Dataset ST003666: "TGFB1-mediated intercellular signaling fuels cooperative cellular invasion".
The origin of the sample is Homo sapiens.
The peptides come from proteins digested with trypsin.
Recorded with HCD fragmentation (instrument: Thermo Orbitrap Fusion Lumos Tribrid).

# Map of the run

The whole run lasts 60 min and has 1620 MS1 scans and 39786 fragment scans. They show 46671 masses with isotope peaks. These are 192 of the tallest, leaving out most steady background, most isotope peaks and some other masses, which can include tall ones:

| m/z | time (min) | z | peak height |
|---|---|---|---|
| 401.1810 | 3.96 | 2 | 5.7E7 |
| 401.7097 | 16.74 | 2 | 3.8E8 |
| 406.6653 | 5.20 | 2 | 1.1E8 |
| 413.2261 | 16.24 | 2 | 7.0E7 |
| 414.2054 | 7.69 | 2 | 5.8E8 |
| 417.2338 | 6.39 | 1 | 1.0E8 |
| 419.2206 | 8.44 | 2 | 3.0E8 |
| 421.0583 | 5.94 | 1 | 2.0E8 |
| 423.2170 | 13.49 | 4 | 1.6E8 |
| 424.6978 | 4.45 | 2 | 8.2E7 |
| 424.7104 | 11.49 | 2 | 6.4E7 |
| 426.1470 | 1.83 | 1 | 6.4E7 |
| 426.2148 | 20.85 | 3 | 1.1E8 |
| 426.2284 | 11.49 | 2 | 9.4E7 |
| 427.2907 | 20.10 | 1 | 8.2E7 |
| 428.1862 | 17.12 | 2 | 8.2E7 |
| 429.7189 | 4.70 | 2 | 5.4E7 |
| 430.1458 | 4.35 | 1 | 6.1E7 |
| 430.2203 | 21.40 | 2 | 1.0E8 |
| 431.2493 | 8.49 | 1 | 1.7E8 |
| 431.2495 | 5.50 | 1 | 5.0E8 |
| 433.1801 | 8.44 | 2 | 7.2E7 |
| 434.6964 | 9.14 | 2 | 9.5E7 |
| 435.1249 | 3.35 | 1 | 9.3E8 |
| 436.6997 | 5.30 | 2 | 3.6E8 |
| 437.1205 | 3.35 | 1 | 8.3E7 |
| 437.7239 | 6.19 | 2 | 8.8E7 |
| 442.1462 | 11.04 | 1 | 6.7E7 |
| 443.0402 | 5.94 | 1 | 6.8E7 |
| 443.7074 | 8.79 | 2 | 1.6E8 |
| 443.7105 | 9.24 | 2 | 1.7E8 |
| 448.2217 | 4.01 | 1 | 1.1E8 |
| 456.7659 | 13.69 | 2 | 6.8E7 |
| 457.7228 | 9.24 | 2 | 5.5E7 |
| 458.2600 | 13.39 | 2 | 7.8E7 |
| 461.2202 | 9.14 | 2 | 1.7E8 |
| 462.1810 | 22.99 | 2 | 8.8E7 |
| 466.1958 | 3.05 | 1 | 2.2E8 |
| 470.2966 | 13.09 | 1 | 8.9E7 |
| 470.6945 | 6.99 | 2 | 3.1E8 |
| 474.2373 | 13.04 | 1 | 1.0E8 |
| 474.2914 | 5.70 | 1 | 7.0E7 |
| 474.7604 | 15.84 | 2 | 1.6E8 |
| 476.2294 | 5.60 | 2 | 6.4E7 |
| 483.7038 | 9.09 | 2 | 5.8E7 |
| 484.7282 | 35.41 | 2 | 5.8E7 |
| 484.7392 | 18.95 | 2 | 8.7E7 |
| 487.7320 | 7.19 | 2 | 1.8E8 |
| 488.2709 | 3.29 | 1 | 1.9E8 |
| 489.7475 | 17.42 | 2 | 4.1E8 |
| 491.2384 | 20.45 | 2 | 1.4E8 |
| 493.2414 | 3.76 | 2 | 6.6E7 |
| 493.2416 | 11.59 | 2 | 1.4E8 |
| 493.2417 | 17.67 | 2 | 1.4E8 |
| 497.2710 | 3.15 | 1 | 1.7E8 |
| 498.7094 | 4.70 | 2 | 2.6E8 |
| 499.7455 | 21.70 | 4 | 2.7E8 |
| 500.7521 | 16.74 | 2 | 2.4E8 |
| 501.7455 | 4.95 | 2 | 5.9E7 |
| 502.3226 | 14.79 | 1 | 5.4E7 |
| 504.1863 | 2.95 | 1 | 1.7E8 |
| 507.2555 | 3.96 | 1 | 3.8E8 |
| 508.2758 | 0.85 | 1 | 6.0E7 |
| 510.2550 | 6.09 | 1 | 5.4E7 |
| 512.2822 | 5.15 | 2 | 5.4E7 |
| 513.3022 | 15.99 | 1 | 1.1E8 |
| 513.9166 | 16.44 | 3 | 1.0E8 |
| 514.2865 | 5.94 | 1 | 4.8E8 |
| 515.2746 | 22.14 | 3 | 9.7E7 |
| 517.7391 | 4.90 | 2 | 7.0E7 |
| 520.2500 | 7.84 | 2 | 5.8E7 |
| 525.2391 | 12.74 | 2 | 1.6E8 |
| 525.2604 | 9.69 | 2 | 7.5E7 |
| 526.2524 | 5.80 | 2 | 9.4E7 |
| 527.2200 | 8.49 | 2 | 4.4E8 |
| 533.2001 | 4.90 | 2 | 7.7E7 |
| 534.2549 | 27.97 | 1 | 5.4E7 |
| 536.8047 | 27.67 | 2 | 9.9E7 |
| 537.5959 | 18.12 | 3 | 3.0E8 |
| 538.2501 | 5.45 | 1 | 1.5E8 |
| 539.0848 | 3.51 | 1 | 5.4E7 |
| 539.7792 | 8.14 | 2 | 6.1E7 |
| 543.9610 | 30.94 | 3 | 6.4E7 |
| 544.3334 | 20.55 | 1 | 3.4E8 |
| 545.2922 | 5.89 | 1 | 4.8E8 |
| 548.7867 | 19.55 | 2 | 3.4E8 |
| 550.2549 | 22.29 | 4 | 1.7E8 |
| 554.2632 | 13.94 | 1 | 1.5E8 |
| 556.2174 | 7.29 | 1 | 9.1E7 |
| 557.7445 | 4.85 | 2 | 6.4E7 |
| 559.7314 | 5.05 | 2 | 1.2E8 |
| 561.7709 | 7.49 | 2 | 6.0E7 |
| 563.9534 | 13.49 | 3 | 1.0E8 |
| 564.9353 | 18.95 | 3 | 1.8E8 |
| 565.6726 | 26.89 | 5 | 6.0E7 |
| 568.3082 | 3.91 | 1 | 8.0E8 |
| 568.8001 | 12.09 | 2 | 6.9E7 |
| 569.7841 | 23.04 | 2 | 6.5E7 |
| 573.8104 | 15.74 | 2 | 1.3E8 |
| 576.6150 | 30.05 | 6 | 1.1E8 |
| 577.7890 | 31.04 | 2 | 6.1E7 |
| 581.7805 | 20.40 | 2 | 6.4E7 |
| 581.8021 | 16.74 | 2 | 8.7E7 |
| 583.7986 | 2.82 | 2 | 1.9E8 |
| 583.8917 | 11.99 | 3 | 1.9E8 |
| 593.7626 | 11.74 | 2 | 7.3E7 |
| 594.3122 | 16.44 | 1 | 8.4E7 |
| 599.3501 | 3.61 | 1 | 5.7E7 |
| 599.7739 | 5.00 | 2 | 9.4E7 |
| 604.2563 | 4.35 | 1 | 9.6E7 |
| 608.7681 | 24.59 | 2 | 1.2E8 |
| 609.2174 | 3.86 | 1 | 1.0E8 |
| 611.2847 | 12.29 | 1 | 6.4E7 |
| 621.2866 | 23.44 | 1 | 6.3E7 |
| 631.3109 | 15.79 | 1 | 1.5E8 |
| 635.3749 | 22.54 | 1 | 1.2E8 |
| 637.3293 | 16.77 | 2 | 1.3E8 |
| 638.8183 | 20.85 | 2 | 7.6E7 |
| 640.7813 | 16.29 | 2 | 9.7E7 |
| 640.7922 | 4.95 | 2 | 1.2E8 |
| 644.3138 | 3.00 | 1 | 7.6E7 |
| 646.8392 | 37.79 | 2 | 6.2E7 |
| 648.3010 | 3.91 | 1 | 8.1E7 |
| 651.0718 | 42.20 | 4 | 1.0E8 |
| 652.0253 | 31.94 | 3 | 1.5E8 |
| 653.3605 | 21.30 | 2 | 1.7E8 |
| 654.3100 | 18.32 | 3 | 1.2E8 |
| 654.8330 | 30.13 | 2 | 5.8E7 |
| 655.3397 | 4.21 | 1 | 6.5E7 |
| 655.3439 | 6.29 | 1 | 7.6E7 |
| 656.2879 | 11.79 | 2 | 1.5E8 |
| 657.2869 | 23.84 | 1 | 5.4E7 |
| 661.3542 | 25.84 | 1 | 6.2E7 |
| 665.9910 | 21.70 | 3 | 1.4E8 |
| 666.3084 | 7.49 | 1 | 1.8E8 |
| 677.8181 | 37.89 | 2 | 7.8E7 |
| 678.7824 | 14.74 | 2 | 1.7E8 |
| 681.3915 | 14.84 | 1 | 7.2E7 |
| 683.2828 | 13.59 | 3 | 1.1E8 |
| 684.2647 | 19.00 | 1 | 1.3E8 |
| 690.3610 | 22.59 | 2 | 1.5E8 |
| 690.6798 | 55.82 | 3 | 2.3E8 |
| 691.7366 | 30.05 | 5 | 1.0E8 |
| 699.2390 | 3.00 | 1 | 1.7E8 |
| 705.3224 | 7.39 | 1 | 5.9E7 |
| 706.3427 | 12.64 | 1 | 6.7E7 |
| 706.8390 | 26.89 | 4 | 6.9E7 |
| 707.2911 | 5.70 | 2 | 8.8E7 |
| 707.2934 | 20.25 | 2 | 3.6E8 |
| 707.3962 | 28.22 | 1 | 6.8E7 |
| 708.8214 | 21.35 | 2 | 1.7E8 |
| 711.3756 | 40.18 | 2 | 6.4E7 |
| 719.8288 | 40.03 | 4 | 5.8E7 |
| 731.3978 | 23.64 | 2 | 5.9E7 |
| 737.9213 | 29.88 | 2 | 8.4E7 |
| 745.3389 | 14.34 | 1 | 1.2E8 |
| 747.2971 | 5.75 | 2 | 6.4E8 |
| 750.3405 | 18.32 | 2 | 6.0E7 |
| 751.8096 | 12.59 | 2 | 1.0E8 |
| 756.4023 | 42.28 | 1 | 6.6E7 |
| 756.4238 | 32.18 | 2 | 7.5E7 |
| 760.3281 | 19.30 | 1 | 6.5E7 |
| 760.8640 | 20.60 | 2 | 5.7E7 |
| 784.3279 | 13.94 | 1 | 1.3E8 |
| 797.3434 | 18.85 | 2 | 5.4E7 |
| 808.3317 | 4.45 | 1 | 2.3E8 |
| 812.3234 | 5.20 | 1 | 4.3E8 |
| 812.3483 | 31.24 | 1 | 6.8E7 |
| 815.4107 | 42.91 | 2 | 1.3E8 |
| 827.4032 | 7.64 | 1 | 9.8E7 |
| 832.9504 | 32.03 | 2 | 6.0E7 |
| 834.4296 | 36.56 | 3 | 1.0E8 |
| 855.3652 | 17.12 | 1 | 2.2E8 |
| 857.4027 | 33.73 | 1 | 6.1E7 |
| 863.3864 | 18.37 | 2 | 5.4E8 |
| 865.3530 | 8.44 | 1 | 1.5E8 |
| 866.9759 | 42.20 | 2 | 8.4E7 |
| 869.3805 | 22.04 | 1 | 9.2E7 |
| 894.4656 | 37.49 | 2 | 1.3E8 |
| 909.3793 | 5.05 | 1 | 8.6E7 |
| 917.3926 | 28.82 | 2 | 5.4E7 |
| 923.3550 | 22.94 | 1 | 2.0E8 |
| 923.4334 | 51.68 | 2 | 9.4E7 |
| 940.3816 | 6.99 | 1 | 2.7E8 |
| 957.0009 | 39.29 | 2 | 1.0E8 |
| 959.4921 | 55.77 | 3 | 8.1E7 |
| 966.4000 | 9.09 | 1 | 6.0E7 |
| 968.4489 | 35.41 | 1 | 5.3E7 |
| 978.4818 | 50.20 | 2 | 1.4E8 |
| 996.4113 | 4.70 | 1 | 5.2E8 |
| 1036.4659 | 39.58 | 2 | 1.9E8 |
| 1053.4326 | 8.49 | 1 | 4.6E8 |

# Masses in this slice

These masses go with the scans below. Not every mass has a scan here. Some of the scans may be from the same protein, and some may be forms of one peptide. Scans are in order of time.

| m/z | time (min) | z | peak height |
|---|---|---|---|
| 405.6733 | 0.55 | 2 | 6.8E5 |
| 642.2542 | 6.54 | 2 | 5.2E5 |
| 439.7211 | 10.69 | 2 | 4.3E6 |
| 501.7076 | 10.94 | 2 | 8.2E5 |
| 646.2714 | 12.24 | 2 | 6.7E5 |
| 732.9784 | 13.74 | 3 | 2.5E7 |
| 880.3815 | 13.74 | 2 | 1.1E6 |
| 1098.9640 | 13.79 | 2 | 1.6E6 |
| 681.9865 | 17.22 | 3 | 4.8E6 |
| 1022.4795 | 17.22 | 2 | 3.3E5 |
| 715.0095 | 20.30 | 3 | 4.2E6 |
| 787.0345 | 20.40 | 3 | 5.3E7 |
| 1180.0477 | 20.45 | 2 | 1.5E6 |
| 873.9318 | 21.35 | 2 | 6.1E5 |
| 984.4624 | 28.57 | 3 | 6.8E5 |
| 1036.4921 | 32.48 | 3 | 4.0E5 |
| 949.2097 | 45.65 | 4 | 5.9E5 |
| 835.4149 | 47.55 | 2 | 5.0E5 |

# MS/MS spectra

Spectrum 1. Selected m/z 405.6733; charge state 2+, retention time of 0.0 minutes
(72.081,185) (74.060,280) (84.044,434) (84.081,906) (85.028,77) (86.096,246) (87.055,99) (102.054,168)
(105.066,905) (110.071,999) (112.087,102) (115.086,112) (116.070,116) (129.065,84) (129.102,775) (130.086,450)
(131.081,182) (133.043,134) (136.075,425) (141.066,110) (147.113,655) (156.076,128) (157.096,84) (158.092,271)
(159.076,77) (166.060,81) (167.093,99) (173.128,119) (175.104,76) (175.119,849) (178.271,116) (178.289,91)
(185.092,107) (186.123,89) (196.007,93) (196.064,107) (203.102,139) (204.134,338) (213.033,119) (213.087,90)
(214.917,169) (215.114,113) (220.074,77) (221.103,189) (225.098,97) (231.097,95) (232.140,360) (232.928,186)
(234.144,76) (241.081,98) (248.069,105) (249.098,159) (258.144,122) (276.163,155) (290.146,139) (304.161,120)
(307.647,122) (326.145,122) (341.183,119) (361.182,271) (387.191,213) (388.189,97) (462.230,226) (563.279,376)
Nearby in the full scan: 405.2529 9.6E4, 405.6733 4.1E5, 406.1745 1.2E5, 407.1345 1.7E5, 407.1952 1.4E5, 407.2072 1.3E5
Assigned peaks:
74.060 T immonium
84.044 E-H2O immonium
102.054 E immonium
112.087 R-NH3 immonium
133.043 C(cam) immonium
158.092 y1-NH3+
175.119 y1+
215.114 y2-NH3+
220.074 a2+
232.140 y2+
248.069 b2+
361.182 y3+
462.230 y4+
563.279 y5+
Peptide call: SC[Carbamidomethyl]TTEGR
How sure: 0.98
Protein: Fibronectin (FN1, P02751) (or a close relative)

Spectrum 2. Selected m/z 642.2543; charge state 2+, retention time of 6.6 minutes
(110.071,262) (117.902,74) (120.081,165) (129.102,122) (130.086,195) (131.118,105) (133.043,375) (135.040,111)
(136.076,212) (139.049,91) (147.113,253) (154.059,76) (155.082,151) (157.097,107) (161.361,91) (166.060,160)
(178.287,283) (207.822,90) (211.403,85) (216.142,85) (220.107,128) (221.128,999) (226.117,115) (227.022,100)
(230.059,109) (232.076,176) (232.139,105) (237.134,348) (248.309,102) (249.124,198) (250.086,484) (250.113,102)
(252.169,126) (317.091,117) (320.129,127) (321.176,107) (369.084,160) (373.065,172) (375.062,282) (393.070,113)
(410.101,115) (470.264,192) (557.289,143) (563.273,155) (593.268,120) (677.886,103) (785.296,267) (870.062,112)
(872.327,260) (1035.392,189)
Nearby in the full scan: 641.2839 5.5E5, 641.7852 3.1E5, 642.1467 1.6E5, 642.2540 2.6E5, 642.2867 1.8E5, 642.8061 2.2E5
Assigned peaks:
120.081 F immonium
136.076 Y immonium
221.128 a2+
232.139 y2+
249.124 b2+
563.273 y5+
785.296 y6+
872.327 y7+
1035.392 y8+
Peptide call: TFYSC[Cysteinyl]TTEGR
How sure: 0.90
Protein: Fibronectin (FN1, P02751)

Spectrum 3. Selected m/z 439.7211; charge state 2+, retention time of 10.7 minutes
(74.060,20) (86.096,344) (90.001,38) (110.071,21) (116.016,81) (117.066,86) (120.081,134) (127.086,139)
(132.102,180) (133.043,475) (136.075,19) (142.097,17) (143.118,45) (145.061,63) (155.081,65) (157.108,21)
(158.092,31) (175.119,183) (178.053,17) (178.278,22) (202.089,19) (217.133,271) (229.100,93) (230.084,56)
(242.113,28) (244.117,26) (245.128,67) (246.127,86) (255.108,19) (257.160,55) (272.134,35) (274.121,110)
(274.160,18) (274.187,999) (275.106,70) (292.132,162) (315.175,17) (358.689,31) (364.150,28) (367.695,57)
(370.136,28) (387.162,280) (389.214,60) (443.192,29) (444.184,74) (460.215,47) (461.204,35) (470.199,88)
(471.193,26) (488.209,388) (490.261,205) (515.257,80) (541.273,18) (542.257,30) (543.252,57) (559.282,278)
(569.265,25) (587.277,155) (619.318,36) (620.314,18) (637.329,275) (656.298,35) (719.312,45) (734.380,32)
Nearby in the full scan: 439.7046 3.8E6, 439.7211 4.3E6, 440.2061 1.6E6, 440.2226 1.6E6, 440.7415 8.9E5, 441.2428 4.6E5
Assigned peaks:
74.060 T immonium
117.066 a2+
120.081 F immonium
145.061 b2+
157.108 y1-H2O+
158.092 y1-NH3+
175.119 y1+
242.113 b3+
257.160 y2-NH3+
274.187 y2+
358.689 y6-H2O++
364.150 internal-FTD
367.695 y6++
389.214 y3+
461.204 internal-PFTD
490.261 y4+
619.318 y5-H2O+
637.329 y5+
734.380 y6+
Peptide call: SGPFTDVR
How sure: 0.99
Protein: Fibronectin (FN1, P02751)

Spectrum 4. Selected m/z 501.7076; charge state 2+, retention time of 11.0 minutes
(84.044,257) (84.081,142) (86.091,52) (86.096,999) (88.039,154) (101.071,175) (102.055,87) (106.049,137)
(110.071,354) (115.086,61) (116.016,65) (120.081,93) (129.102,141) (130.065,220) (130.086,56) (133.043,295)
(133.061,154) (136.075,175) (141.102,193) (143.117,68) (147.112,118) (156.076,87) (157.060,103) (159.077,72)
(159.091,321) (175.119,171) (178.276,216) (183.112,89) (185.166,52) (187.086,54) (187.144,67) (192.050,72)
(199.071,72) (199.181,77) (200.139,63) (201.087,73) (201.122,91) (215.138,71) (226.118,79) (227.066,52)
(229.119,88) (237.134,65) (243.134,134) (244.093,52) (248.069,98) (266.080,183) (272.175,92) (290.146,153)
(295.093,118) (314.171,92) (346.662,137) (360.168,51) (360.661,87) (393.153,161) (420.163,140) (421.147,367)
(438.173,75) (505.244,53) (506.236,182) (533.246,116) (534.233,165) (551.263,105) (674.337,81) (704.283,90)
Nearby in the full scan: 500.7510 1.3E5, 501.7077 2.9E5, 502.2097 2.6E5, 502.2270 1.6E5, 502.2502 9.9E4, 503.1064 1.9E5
Assigned peaks:
84.044 Q-NH3 immonium
86.096 L/I immonium
88.039 y1-H2O+
101.071 a1+
106.049 y1+
110.071 H immonium
133.043 C(cam) immonium
159.091 W immonium
227.066 b2-NH3+
244.093 b2+
248.069 y2-H2O+
266.080 y2+
360.168 b6-H2O++
360.661 b6-NH3++
420.163 b4-H2O+
421.147 b4-NH3+
438.173 b4+
533.246 b5-H2O+
534.233 b5-NH3+
551.263 b5+
Peptide call: QDGHLWC[Carbamidomethyl]S
How sure: 0.98
Protein: Fibronectin (FN1, P02751)

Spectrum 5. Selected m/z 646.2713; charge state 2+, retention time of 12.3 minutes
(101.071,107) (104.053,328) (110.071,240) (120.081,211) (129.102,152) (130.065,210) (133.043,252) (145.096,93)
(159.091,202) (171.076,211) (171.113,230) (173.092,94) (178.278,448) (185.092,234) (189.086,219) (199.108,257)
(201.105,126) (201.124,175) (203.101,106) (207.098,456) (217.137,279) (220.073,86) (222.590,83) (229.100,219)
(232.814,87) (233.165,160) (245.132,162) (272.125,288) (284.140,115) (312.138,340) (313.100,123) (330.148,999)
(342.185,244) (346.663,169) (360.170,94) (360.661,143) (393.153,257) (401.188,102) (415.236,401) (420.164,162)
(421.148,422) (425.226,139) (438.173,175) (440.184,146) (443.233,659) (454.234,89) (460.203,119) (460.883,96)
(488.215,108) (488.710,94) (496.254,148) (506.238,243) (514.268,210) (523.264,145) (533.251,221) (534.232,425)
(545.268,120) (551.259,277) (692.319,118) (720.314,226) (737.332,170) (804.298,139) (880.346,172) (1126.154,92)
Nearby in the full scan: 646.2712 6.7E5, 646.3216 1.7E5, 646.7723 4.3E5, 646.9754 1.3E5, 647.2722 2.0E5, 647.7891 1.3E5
Assigned peaks:
101.071 a1+
110.071 H immonium
133.043 C(cam) immonium
159.091 W immonium
189.086 y2-H2O+
207.098 y2+
360.170 b6-H2O++
360.661 b6-NH3++
420.164 b4-H2O+
421.148 b4-NH3+
438.173 b4+
440.184 b7-H2O++
460.203 internal-LWC[Carbamidomethyl]
523.264 a5+
533.251 b5-H2O+
534.232 b5-NH3+
551.259 b5+
720.314 b6-NH3+
737.332 b6+
880.346 b7-NH3+
Peptide call: QDGHLWC[Carbamidomethyl]STTS
How sure: 0.85
Protein: Fibronectin (FN1, P02751)

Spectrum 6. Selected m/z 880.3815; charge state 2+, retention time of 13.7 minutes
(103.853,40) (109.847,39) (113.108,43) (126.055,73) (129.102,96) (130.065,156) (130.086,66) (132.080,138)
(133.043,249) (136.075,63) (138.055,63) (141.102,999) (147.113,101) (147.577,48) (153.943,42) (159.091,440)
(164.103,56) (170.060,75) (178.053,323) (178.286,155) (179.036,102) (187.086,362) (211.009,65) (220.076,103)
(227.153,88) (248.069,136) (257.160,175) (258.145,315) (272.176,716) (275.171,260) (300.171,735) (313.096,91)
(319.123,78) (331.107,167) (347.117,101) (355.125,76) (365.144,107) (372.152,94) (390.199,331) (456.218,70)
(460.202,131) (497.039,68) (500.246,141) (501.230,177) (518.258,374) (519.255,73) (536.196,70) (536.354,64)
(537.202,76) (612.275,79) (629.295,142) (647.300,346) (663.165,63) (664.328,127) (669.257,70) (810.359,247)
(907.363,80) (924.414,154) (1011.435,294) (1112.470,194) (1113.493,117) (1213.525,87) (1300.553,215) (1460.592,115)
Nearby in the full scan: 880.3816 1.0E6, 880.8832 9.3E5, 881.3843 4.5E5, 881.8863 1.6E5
Assigned peaks:
129.102 y1-H2O+
130.086 y1-NH3+
133.043 C(cam) immonium
136.075 Y immonium
147.113 y1+
159.091 W immonium
220.076 internal-C[Carbamidomethyl]S-CO
248.069 internal-C[Carbamidomethyl]S
257.160 y2-H2O+
258.145 y2-NH3+
272.176 a2+
275.171 y2+
300.171 b2+
319.123 internal-WC[Carbamidomethyl]-CO
347.117 internal-WC[Carbamidomethyl]
365.144 internal-SNY
372.152 internal-QDQ
390.199 y3+
460.202 b3+
500.246 y4-H2O+
501.230 y4-NH3+
518.258 y4+
536.196 internal-YEQD
629.295 y5-H2O+
647.300 y5+
810.359 y6+
924.414 y7+
1011.435 y8+
1112.470 y9+
1213.525 y10+
1300.553 y11+
1460.592 y12+
Peptide call: LWC[Carbamidomethyl]STTSNYEQDQK
How sure: 0.99
Protein: Fibronectin (FN1, P02751)

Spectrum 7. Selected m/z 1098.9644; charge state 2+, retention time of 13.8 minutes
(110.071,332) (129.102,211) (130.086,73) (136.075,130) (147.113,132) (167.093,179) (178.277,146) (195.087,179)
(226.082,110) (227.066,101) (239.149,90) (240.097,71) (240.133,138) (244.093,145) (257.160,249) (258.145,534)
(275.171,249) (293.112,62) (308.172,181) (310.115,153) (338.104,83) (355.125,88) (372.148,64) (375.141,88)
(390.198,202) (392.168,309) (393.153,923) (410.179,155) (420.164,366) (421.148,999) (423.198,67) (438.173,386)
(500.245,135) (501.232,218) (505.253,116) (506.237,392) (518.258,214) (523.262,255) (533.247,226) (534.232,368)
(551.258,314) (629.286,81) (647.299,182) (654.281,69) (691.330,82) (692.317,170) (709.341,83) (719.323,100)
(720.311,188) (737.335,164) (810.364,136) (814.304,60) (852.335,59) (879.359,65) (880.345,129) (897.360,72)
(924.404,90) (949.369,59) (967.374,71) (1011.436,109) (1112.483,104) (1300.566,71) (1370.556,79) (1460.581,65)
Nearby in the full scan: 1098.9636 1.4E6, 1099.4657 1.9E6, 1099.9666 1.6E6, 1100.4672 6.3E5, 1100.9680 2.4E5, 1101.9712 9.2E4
Compared with scan 6, the neutral mass is about 437.17 Da heavier. Recurring here: that scan's y3+, y4+, y5+, y6+, y7+, y8+, y9+ and y11+. Shifted by that mass: scan 6's b2+ to 737.335 (b6+ here), b3+ to 897.360 (b7+ here).
Assigned peaks:
110.071 H immonium
129.102 y1-H2O+
130.086 y1-NH3+
136.075 Y immonium
147.113 y1+
167.093 internal-GH-CO
195.087 internal-GH
226.082 b2-H2O+
227.066 b2-NH3+
244.093 b2+
257.160 y2-H2O+
258.145 y2-NH3+
275.171 y2+
293.112 internal-YE
308.172 internal-GHL
310.115 internal-DGH
372.148 internal-QDQ
390.198 y3+
410.179 a4+
420.164 b4-H2O+
421.148 b4-NH3+
423.198 internal-DGHL
438.173 b4+
500.245 y4-H2O+
501.232 y4-NH3+
518.258 y4+
523.262 a5+
533.247 b5-H2O+
534.232 b5-NH3+
551.258 b5+
629.286 y5-H2O+
647.299 y5+
709.341 a6+
719.323 b6-H2O+
720.311 b6-NH3+
737.335 b6+
810.364 y6+
879.359 b7-H2O+
880.345 b7-NH3+
897.360 b7+
924.404 y7+
967.374 b8-NH3+
1011.436 y8+
1112.483 y9+
1300.566 y11+
Peptide call: QDGHLWC[Carbamidomethyl]STTSNYEQDQK
How sure: 0.99
Protein: Fibronectin (FN1, P02751)

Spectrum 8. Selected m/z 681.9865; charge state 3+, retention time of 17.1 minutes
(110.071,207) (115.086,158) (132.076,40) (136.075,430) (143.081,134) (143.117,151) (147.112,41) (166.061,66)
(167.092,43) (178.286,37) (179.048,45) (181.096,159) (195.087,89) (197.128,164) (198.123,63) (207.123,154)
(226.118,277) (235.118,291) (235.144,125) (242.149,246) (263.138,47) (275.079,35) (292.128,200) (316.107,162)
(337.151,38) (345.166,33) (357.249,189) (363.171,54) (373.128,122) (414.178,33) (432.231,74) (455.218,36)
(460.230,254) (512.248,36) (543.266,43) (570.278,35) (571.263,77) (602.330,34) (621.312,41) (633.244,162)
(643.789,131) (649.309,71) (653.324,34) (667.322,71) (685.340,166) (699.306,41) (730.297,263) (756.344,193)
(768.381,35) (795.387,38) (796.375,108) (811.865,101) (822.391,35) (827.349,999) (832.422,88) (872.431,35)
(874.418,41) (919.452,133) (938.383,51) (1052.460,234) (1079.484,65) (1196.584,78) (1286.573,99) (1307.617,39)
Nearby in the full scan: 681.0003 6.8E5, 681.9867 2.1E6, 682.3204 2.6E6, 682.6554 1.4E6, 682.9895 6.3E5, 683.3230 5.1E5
Assigned peaks:
110.071 H immonium
115.086 a2+
136.075 Y immonium
143.081 b2+
167.092 internal-GH-CO
179.048 y1+
195.087 internal-GH
198.123 internal-QP-CO
207.123 internal-PH-CO
226.118 internal-QP
235.118 internal-PH
235.144 internal-VY-CO
242.149 b3+
263.138 internal-VY
292.128 internal-YQ
316.107 y2+
373.128 y3+
414.178 y7++
460.230 internal-PQPH
512.248 internal-PPPYG
633.244 y5+
643.789 y11++
649.309 internal-PPPYGH
685.340 internal-PQPHPQ
699.306 y12-NH3++
730.297 y6+
756.344 y13++
811.865 y14-NH3++
827.349 y7+
938.383 y8-NH3+
1052.460 y9+
1286.573 y11+
Peptide call: AAVYQPQPHPQPPPYGHC[Carbamidomethyl]
How sure: 0.99
Protein: Fibronectin (FN1, P02751)

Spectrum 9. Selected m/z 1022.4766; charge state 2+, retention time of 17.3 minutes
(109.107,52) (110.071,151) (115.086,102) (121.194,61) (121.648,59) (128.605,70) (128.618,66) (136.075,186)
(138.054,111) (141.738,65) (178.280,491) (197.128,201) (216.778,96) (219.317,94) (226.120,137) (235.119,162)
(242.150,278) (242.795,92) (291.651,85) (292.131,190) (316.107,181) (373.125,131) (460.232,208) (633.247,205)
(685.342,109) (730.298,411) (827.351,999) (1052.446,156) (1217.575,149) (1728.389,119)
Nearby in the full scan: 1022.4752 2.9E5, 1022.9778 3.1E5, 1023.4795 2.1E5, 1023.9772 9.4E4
Same neutral mass as scan 8, at another charge and at about the same time. Shared peaks include scan 8's b3+, y2+, y3+, y5+, y6+ and y7+.
Assigned peaks:
110.071 H immonium
115.086 a2+
136.075 Y immonium
226.120 internal-QP
235.119 internal-PH
242.150 b3+
292.131 internal-YQ
316.107 y2+
373.125 y3+
460.232 internal-PQPH
633.247 y5+
685.342 internal-PQPHPQ
730.298 y6+
827.351 y7+
Peptide call: AAVYQPQPHPQPPPYGHC[Carbamidomethyl]
How sure: 0.90
Protein: Fibronectin (FN1, P02751)

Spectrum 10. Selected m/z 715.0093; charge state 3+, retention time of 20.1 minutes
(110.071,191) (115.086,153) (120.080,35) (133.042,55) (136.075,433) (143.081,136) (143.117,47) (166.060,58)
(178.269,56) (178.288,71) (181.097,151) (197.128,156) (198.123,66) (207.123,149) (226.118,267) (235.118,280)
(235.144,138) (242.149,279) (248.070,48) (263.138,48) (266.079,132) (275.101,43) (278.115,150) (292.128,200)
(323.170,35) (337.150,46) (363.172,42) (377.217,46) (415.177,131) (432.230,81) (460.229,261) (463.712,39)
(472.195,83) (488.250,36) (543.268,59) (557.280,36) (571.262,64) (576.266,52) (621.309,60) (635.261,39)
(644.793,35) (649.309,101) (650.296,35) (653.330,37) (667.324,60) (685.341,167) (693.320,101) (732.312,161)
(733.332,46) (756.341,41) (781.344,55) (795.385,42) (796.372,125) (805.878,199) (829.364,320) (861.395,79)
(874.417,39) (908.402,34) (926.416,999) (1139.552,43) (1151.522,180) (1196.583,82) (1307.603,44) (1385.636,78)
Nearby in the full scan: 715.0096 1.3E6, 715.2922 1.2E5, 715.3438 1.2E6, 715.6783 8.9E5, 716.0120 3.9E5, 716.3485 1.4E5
Against scan 9, this peptide measures about 99.07 Da heavier. Shared peaks include that scan's b3+. Shifted by that mass: that scan's y2+ to 415.177 (y3+ here), y3+ to 472.195 (y4+ here), y5+ to 732.312 (y6+ here), y6+ to 829.364 (y7+ here), y7+ to 926.416 (y8+ here).
Assigned peaks:
110.071 H immonium
115.086 a2+
133.042 C(cam) immonium
136.075 Y immonium
143.081 b2+
198.123 internal-QP-CO
207.123 internal-PH-CO
226.118 internal-QP
235.118 internal-PH
235.144 internal-VY-CO
242.149 b3+
263.138 internal-VY
278.115 y2+
292.128 internal-YQ
323.170 internal-PQP
415.177 y3+
460.229 internal-PQPH
463.712 y8++
472.195 y4+
488.250 internal-VYQP
557.280 internal-PQPHP
576.266 y10++
635.261 y5+
644.793 y11++
649.309 internal-PPPYGH
685.341 internal-PQPHPQ
693.320 y12++
732.312 y6+
805.878 y14++
829.364 y7+
861.395 y15-NH3++
926.416 y8+
1151.522 y10+
1385.636 y12+
Peptide call: AAVYQPQPHPQPPPYGHC[Carbamidomethyl]V
How sure: 0.99
Protein: Fibronectin (FN1, P02751)

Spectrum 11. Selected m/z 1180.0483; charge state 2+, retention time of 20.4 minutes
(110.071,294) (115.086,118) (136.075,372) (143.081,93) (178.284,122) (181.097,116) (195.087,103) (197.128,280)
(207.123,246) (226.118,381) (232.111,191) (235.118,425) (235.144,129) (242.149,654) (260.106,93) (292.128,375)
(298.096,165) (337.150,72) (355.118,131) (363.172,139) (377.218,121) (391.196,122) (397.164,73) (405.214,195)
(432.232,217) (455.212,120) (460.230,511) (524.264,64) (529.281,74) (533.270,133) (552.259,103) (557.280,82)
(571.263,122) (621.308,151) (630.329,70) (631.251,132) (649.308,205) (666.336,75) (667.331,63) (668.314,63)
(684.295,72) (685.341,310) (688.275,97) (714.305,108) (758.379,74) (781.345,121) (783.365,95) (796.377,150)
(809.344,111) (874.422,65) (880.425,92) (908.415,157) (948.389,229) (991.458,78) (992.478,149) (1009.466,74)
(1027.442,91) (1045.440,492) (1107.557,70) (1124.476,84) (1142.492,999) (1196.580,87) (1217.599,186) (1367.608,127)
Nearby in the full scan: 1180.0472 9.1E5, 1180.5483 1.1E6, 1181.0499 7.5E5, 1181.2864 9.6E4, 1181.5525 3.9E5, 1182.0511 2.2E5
Compared with scan 10, this peptide measures about 216.08 Da heavier. The peaks in common include that scan's b2+ and b3+. Moved by the same mass: scan 10's y3+ to 631.251 (y5+ here), y4+ to 688.275 (y6+ here), y6+ to 948.389 (y8+ here), y7+ to 1045.440 (y9+ here), y8+ to 1142.492 (y10+ here).
Assigned peaks:
110.071 H immonium
115.086 a2+
136.075 Y immonium
143.081 b2+
195.087 internal-GH
207.123 internal-PH-CO
226.118 internal-QP
232.111 internal-C[Carbamidomethyl]V-CO
235.118 internal-PH
242.149 b3+
260.106 internal-C[Carbamidomethyl]V
292.128 internal-YQ
298.096 internal-HC[Carbamidomethyl]
355.118 internal-GHC[Carbamidomethyl]
377.218 a4+
391.196 internal-VYQ
397.164 internal-HC[Carbamidomethyl]V
405.214 b4+
460.230 internal-PQPH
533.270 b5+
552.259 internal-PPYGH
557.280 internal-PQPHP
630.329 b6+
631.251 y5+
649.308 b12-NH3++
684.295 y12++
685.341 internal-PQPHPQ
688.275 y6+
714.305 internal-PYGHC[Carbamidomethyl]V
758.379 b7+
948.389 y8+
992.478 b9+
1027.442 y9-H2O+
1045.440 y9+
1124.476 y10-H2O+
1142.492 y10+
1217.599 b11+
1367.608 y12+
Peptide call: AAVYQPQPHPQPPPYGHC[Carbamidomethyl]VTD
How sure: 0.99
Protein: Fibronectin (FN1, P02751)

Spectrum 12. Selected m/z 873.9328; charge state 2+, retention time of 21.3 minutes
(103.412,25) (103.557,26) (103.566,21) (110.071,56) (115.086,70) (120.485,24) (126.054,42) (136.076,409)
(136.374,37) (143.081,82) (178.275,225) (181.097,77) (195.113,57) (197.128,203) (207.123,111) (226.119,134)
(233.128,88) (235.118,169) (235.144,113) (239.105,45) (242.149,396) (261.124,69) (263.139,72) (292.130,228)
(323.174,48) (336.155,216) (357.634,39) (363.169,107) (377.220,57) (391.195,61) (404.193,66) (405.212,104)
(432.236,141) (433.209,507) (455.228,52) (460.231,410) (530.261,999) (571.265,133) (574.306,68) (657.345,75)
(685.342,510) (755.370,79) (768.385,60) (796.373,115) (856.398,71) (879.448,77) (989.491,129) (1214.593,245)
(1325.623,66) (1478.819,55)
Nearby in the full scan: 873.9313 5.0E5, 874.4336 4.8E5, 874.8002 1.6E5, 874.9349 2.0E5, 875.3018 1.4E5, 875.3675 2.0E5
Relative to scan 8, this peptide measures about 297.09 Da lighter. Shared peaks include scan 8's b2+ and b3+. Moved by the same mass: that scan's y5+ to 336.155 (y3+ here), y6+ to 433.209 (y4+ here), y7+ to 530.261 (y5+ here), y9+ to 755.370 (y7+ here), y11+ to 989.491 (y9+ here).
Assigned peaks:
110.071 H immonium
115.086 a2+
136.076 Y immonium
143.081 b2+
195.113 internal-PP
207.123 internal-PH-CO
226.119 internal-QP
233.128 internal-PY-CO
235.118 internal-PH
235.144 internal-VY-CO
239.105 y2+
242.149 b3+
261.124 internal-PY
263.139 internal-VY
292.130 internal-YQ
323.174 internal-PQP
336.155 y3+
377.220 a4+
391.195 internal-VYQ
405.212 b4+
433.209 y4+
455.228 internal-PPPY
460.231 internal-PQPH
530.261 y5+
685.342 internal-PQPHPQ
755.370 y7+
989.491 y9+
1214.593 y11+
1325.623 y12-NH3+
Peptide call: AAVYQPQPHPQPPPYG
How sure: 0.99
Protein: Fibronectin (FN1, P02751)

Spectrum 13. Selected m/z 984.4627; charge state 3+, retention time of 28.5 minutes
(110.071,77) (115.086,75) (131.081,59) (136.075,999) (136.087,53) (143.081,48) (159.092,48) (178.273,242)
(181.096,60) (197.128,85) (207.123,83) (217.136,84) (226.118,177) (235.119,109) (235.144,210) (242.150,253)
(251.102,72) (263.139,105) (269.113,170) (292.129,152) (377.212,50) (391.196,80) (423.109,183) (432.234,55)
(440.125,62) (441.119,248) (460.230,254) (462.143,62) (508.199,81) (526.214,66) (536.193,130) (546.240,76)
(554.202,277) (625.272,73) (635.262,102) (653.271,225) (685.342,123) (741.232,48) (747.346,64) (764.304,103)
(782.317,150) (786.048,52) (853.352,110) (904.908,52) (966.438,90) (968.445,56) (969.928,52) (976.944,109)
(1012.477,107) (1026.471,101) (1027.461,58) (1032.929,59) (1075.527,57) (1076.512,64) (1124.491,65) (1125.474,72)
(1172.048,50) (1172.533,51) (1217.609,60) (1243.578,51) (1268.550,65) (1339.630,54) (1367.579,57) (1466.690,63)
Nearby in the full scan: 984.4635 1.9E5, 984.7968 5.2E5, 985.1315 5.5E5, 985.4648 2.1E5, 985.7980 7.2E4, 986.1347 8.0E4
Against scan 11, this peptide measures about 592.28 Da heavier. Recurring here: scan 11's b2+, b3+ and b11+.
Assigned peaks:
110.071 H immonium
115.086 a2+
136.075 Y immonium
143.081 b2+
242.150 b3+
251.102 y2-H2O+
269.113 y2+
391.196 internal-VYQ
460.230 internal-PQPH
685.342 internal-PQPHPQ
1217.609 b11+
Peptide call: AAVYQPQPHPQPPPYGHC[Carbamidomethyl]VTDSGVVYS
How sure: 0.60
Protein: Fibronectin (FN1, P02751), if the peptide is right

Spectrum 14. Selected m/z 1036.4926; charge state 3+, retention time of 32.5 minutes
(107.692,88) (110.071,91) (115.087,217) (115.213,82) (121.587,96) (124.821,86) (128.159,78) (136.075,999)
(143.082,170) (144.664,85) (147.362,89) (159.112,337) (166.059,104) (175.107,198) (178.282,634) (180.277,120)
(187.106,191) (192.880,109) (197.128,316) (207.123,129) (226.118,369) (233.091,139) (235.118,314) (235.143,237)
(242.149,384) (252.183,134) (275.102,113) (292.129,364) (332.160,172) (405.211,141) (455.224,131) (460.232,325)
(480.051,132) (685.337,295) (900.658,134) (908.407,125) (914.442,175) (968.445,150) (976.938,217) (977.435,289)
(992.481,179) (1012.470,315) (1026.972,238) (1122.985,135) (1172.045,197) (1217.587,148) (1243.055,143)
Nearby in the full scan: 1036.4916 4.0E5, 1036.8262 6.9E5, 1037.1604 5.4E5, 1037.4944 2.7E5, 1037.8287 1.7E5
Compared with scan 11, this peptide measures about 748.37 Da heavier. Shared peaks include scan 11's b2+, b3+, b4+, b9+ and b11+.
Assigned peaks:
110.071 H immonium
115.087 a2+
136.075 Y immonium
143.082 b2+
175.107 y2+
242.149 b3+
405.211 b4+
455.224 internal-PPPY
685.337 internal-PQPHPQ
992.481 b9+
1217.587 b11+
1243.055 b23++
Peptide call: AAVYQPQPHPQPPPYGHC[Carbamidomethyl]VTDSGVVYSVG
How sure: 0.90
Protein: Fibronectin (FN1, P02751)

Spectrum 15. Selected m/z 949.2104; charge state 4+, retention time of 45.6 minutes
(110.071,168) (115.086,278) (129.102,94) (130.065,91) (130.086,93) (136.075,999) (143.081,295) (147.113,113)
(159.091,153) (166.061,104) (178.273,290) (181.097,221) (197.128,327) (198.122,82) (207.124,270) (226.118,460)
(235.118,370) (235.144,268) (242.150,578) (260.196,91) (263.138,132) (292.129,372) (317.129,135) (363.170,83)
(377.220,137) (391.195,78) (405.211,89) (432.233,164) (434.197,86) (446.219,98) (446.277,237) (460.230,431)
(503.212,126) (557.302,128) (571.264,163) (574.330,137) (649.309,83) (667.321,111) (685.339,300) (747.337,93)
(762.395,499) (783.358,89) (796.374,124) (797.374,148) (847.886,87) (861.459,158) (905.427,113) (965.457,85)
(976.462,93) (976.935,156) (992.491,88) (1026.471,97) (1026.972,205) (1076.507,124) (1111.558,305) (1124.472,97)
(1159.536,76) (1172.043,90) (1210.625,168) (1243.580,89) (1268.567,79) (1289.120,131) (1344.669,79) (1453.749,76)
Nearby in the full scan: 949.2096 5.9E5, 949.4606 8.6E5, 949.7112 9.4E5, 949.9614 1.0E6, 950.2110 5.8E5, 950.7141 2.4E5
Against scan 14, the neutral mass is about 686.36 Da heavier. Recurring here: scan 14's b2+, b3+, b4+ and b9+. Shifted by that mass: scan 14's y2+ to 861.459 (y7+ here).
Assigned peaks:
110.071 H immonium
115.086 a2+
129.102 y1-H2O+
130.086 y1-NH3+
136.075 Y immonium
143.081 b2+
147.113 y1+
159.091 W immonium
198.122 internal-QP-CO
207.124 internal-PH-CO
226.118 internal-QP
235.118 internal-PH
235.144 internal-VY-CO
242.150 b3+
260.196 y2+
263.138 internal-VY
292.129 internal-YQ
317.129 internal-GMQ
377.220 a4+
391.195 internal-VYQ
405.211 b4+
446.277 y3+
460.230 internal-PQPH
557.302 y4-NH3+
574.330 y4+
649.309 internal-PPPYGH
685.339 internal-PQPHPQ
762.395 y6+
861.459 y7+
992.491 b9+
1111.558 y9+
1210.625 y10+
1289.120 y23++
1453.749 y13+
Peptide call: AAVYQPQPHPQPPPYGHC[Carbamidomethyl]VTDSGVVYSVGMQWLK
How sure: 0.90
Protein: Fibronectin (FN1, P02751)

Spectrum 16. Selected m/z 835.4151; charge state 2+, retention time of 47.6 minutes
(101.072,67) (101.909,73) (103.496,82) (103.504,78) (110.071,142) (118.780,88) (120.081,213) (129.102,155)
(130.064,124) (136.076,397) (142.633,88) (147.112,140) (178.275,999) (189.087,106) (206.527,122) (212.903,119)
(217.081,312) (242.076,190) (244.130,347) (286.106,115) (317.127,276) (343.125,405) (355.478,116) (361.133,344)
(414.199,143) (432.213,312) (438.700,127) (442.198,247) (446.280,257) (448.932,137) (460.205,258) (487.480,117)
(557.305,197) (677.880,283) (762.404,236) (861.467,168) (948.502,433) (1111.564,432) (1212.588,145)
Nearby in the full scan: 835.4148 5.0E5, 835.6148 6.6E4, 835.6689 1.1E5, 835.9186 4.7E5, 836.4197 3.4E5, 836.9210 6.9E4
Compared with scan 15, this peptide measures about 2124.00 Da lighter. Shared peaks include scan 15's y1+, y3+, y6+, y7+ and y9+.
Assigned peaks:
101.072 Q immonium
129.102 y1-H2O+
136.076 Y immonium
147.112 y1+
189.087 a2+
217.081 b2+
244.130 internal-SGV
286.106 b3-H2O+
317.127 internal-GMQ
343.125 b4-H2O+
361.133 b4+
432.213 a5+
442.198 b5-H2O+
446.280 y3+
460.205 b5+
557.305 y4-NH3+
762.404 y6+
861.467 y7+
948.502 y8+
1111.564 y9+
Peptide call: TDSGVVYSVGMQWLK
How sure: 0.99
Protein: Fibronectin (FN1, P02751)

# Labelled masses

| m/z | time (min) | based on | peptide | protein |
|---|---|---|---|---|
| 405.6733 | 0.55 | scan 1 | SC[Carbamidomethyl]TTEGR | FN1 (or a close relative) |
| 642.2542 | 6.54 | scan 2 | TFYSC[Cysteinyl]TTEGR | FN1 |
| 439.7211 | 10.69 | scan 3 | SGPFTDVR | FN1 |
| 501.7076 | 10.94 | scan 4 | QDGHLWC[Carbamidomethyl]S | FN1 |
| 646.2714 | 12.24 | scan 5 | QDGHLWC[Carbamidomethyl]STTS | FN1 |
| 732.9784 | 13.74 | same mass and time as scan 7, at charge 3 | QDGHLWC[Carbamidomethyl]STTSNYEQDQK | FN1 |
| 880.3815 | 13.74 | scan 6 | LWC[Carbamidomethyl]STTSNYEQDQK | FN1 |
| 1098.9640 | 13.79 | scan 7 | QDGHLWC[Carbamidomethyl]STTSNYEQDQK | FN1 |
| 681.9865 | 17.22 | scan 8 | AAVYQPQPHPQPPPYGHC[Carbamidomethyl] | FN1 |
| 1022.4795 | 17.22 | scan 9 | AAVYQPQPHPQPPPYGHC[Carbamidomethyl] | FN1 |
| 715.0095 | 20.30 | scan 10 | AAVYQPQPHPQPPPYGHC[Carbamidomethyl]V | FN1 |
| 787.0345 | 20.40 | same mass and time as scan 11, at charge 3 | AAVYQPQPHPQPPPYGHC[Carbamidomethyl]VTD | FN1 |
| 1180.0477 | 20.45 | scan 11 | AAVYQPQPHPQPPPYGHC[Carbamidomethyl]VTD | FN1 |
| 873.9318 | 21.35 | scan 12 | AAVYQPQPHPQPPPYG | FN1 |
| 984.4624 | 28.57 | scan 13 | AAVYQPQPHPQPPPYGHC[Carbamidomethyl]VTDSGVVYS (uncertain) | FN1, if the peptide is right |
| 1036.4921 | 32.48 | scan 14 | AAVYQPQPHPQPPPYGHC[Carbamidomethyl]VTDSGVVYSVG | FN1 |
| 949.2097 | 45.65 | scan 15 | AAVYQPQPHPQPPPYGHC[Carbamidomethyl]VTDSGVVYSVGMQWLK | FN1 |
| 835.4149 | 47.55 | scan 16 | TDSGVVYSVGMQWLK | FN1 |

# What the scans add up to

- Scans 1, 2, 3, 4, 5, 6, 7, 8, 9, 10, 11, 12, 14, 15 and 16: 14 peptides of Fibronectin (FN1, P02751). These scans cover residues 283-324 and 370-397 of its 2477 residues. 1 of the peptides could also come from a close relative. Scan 13 may belong here too.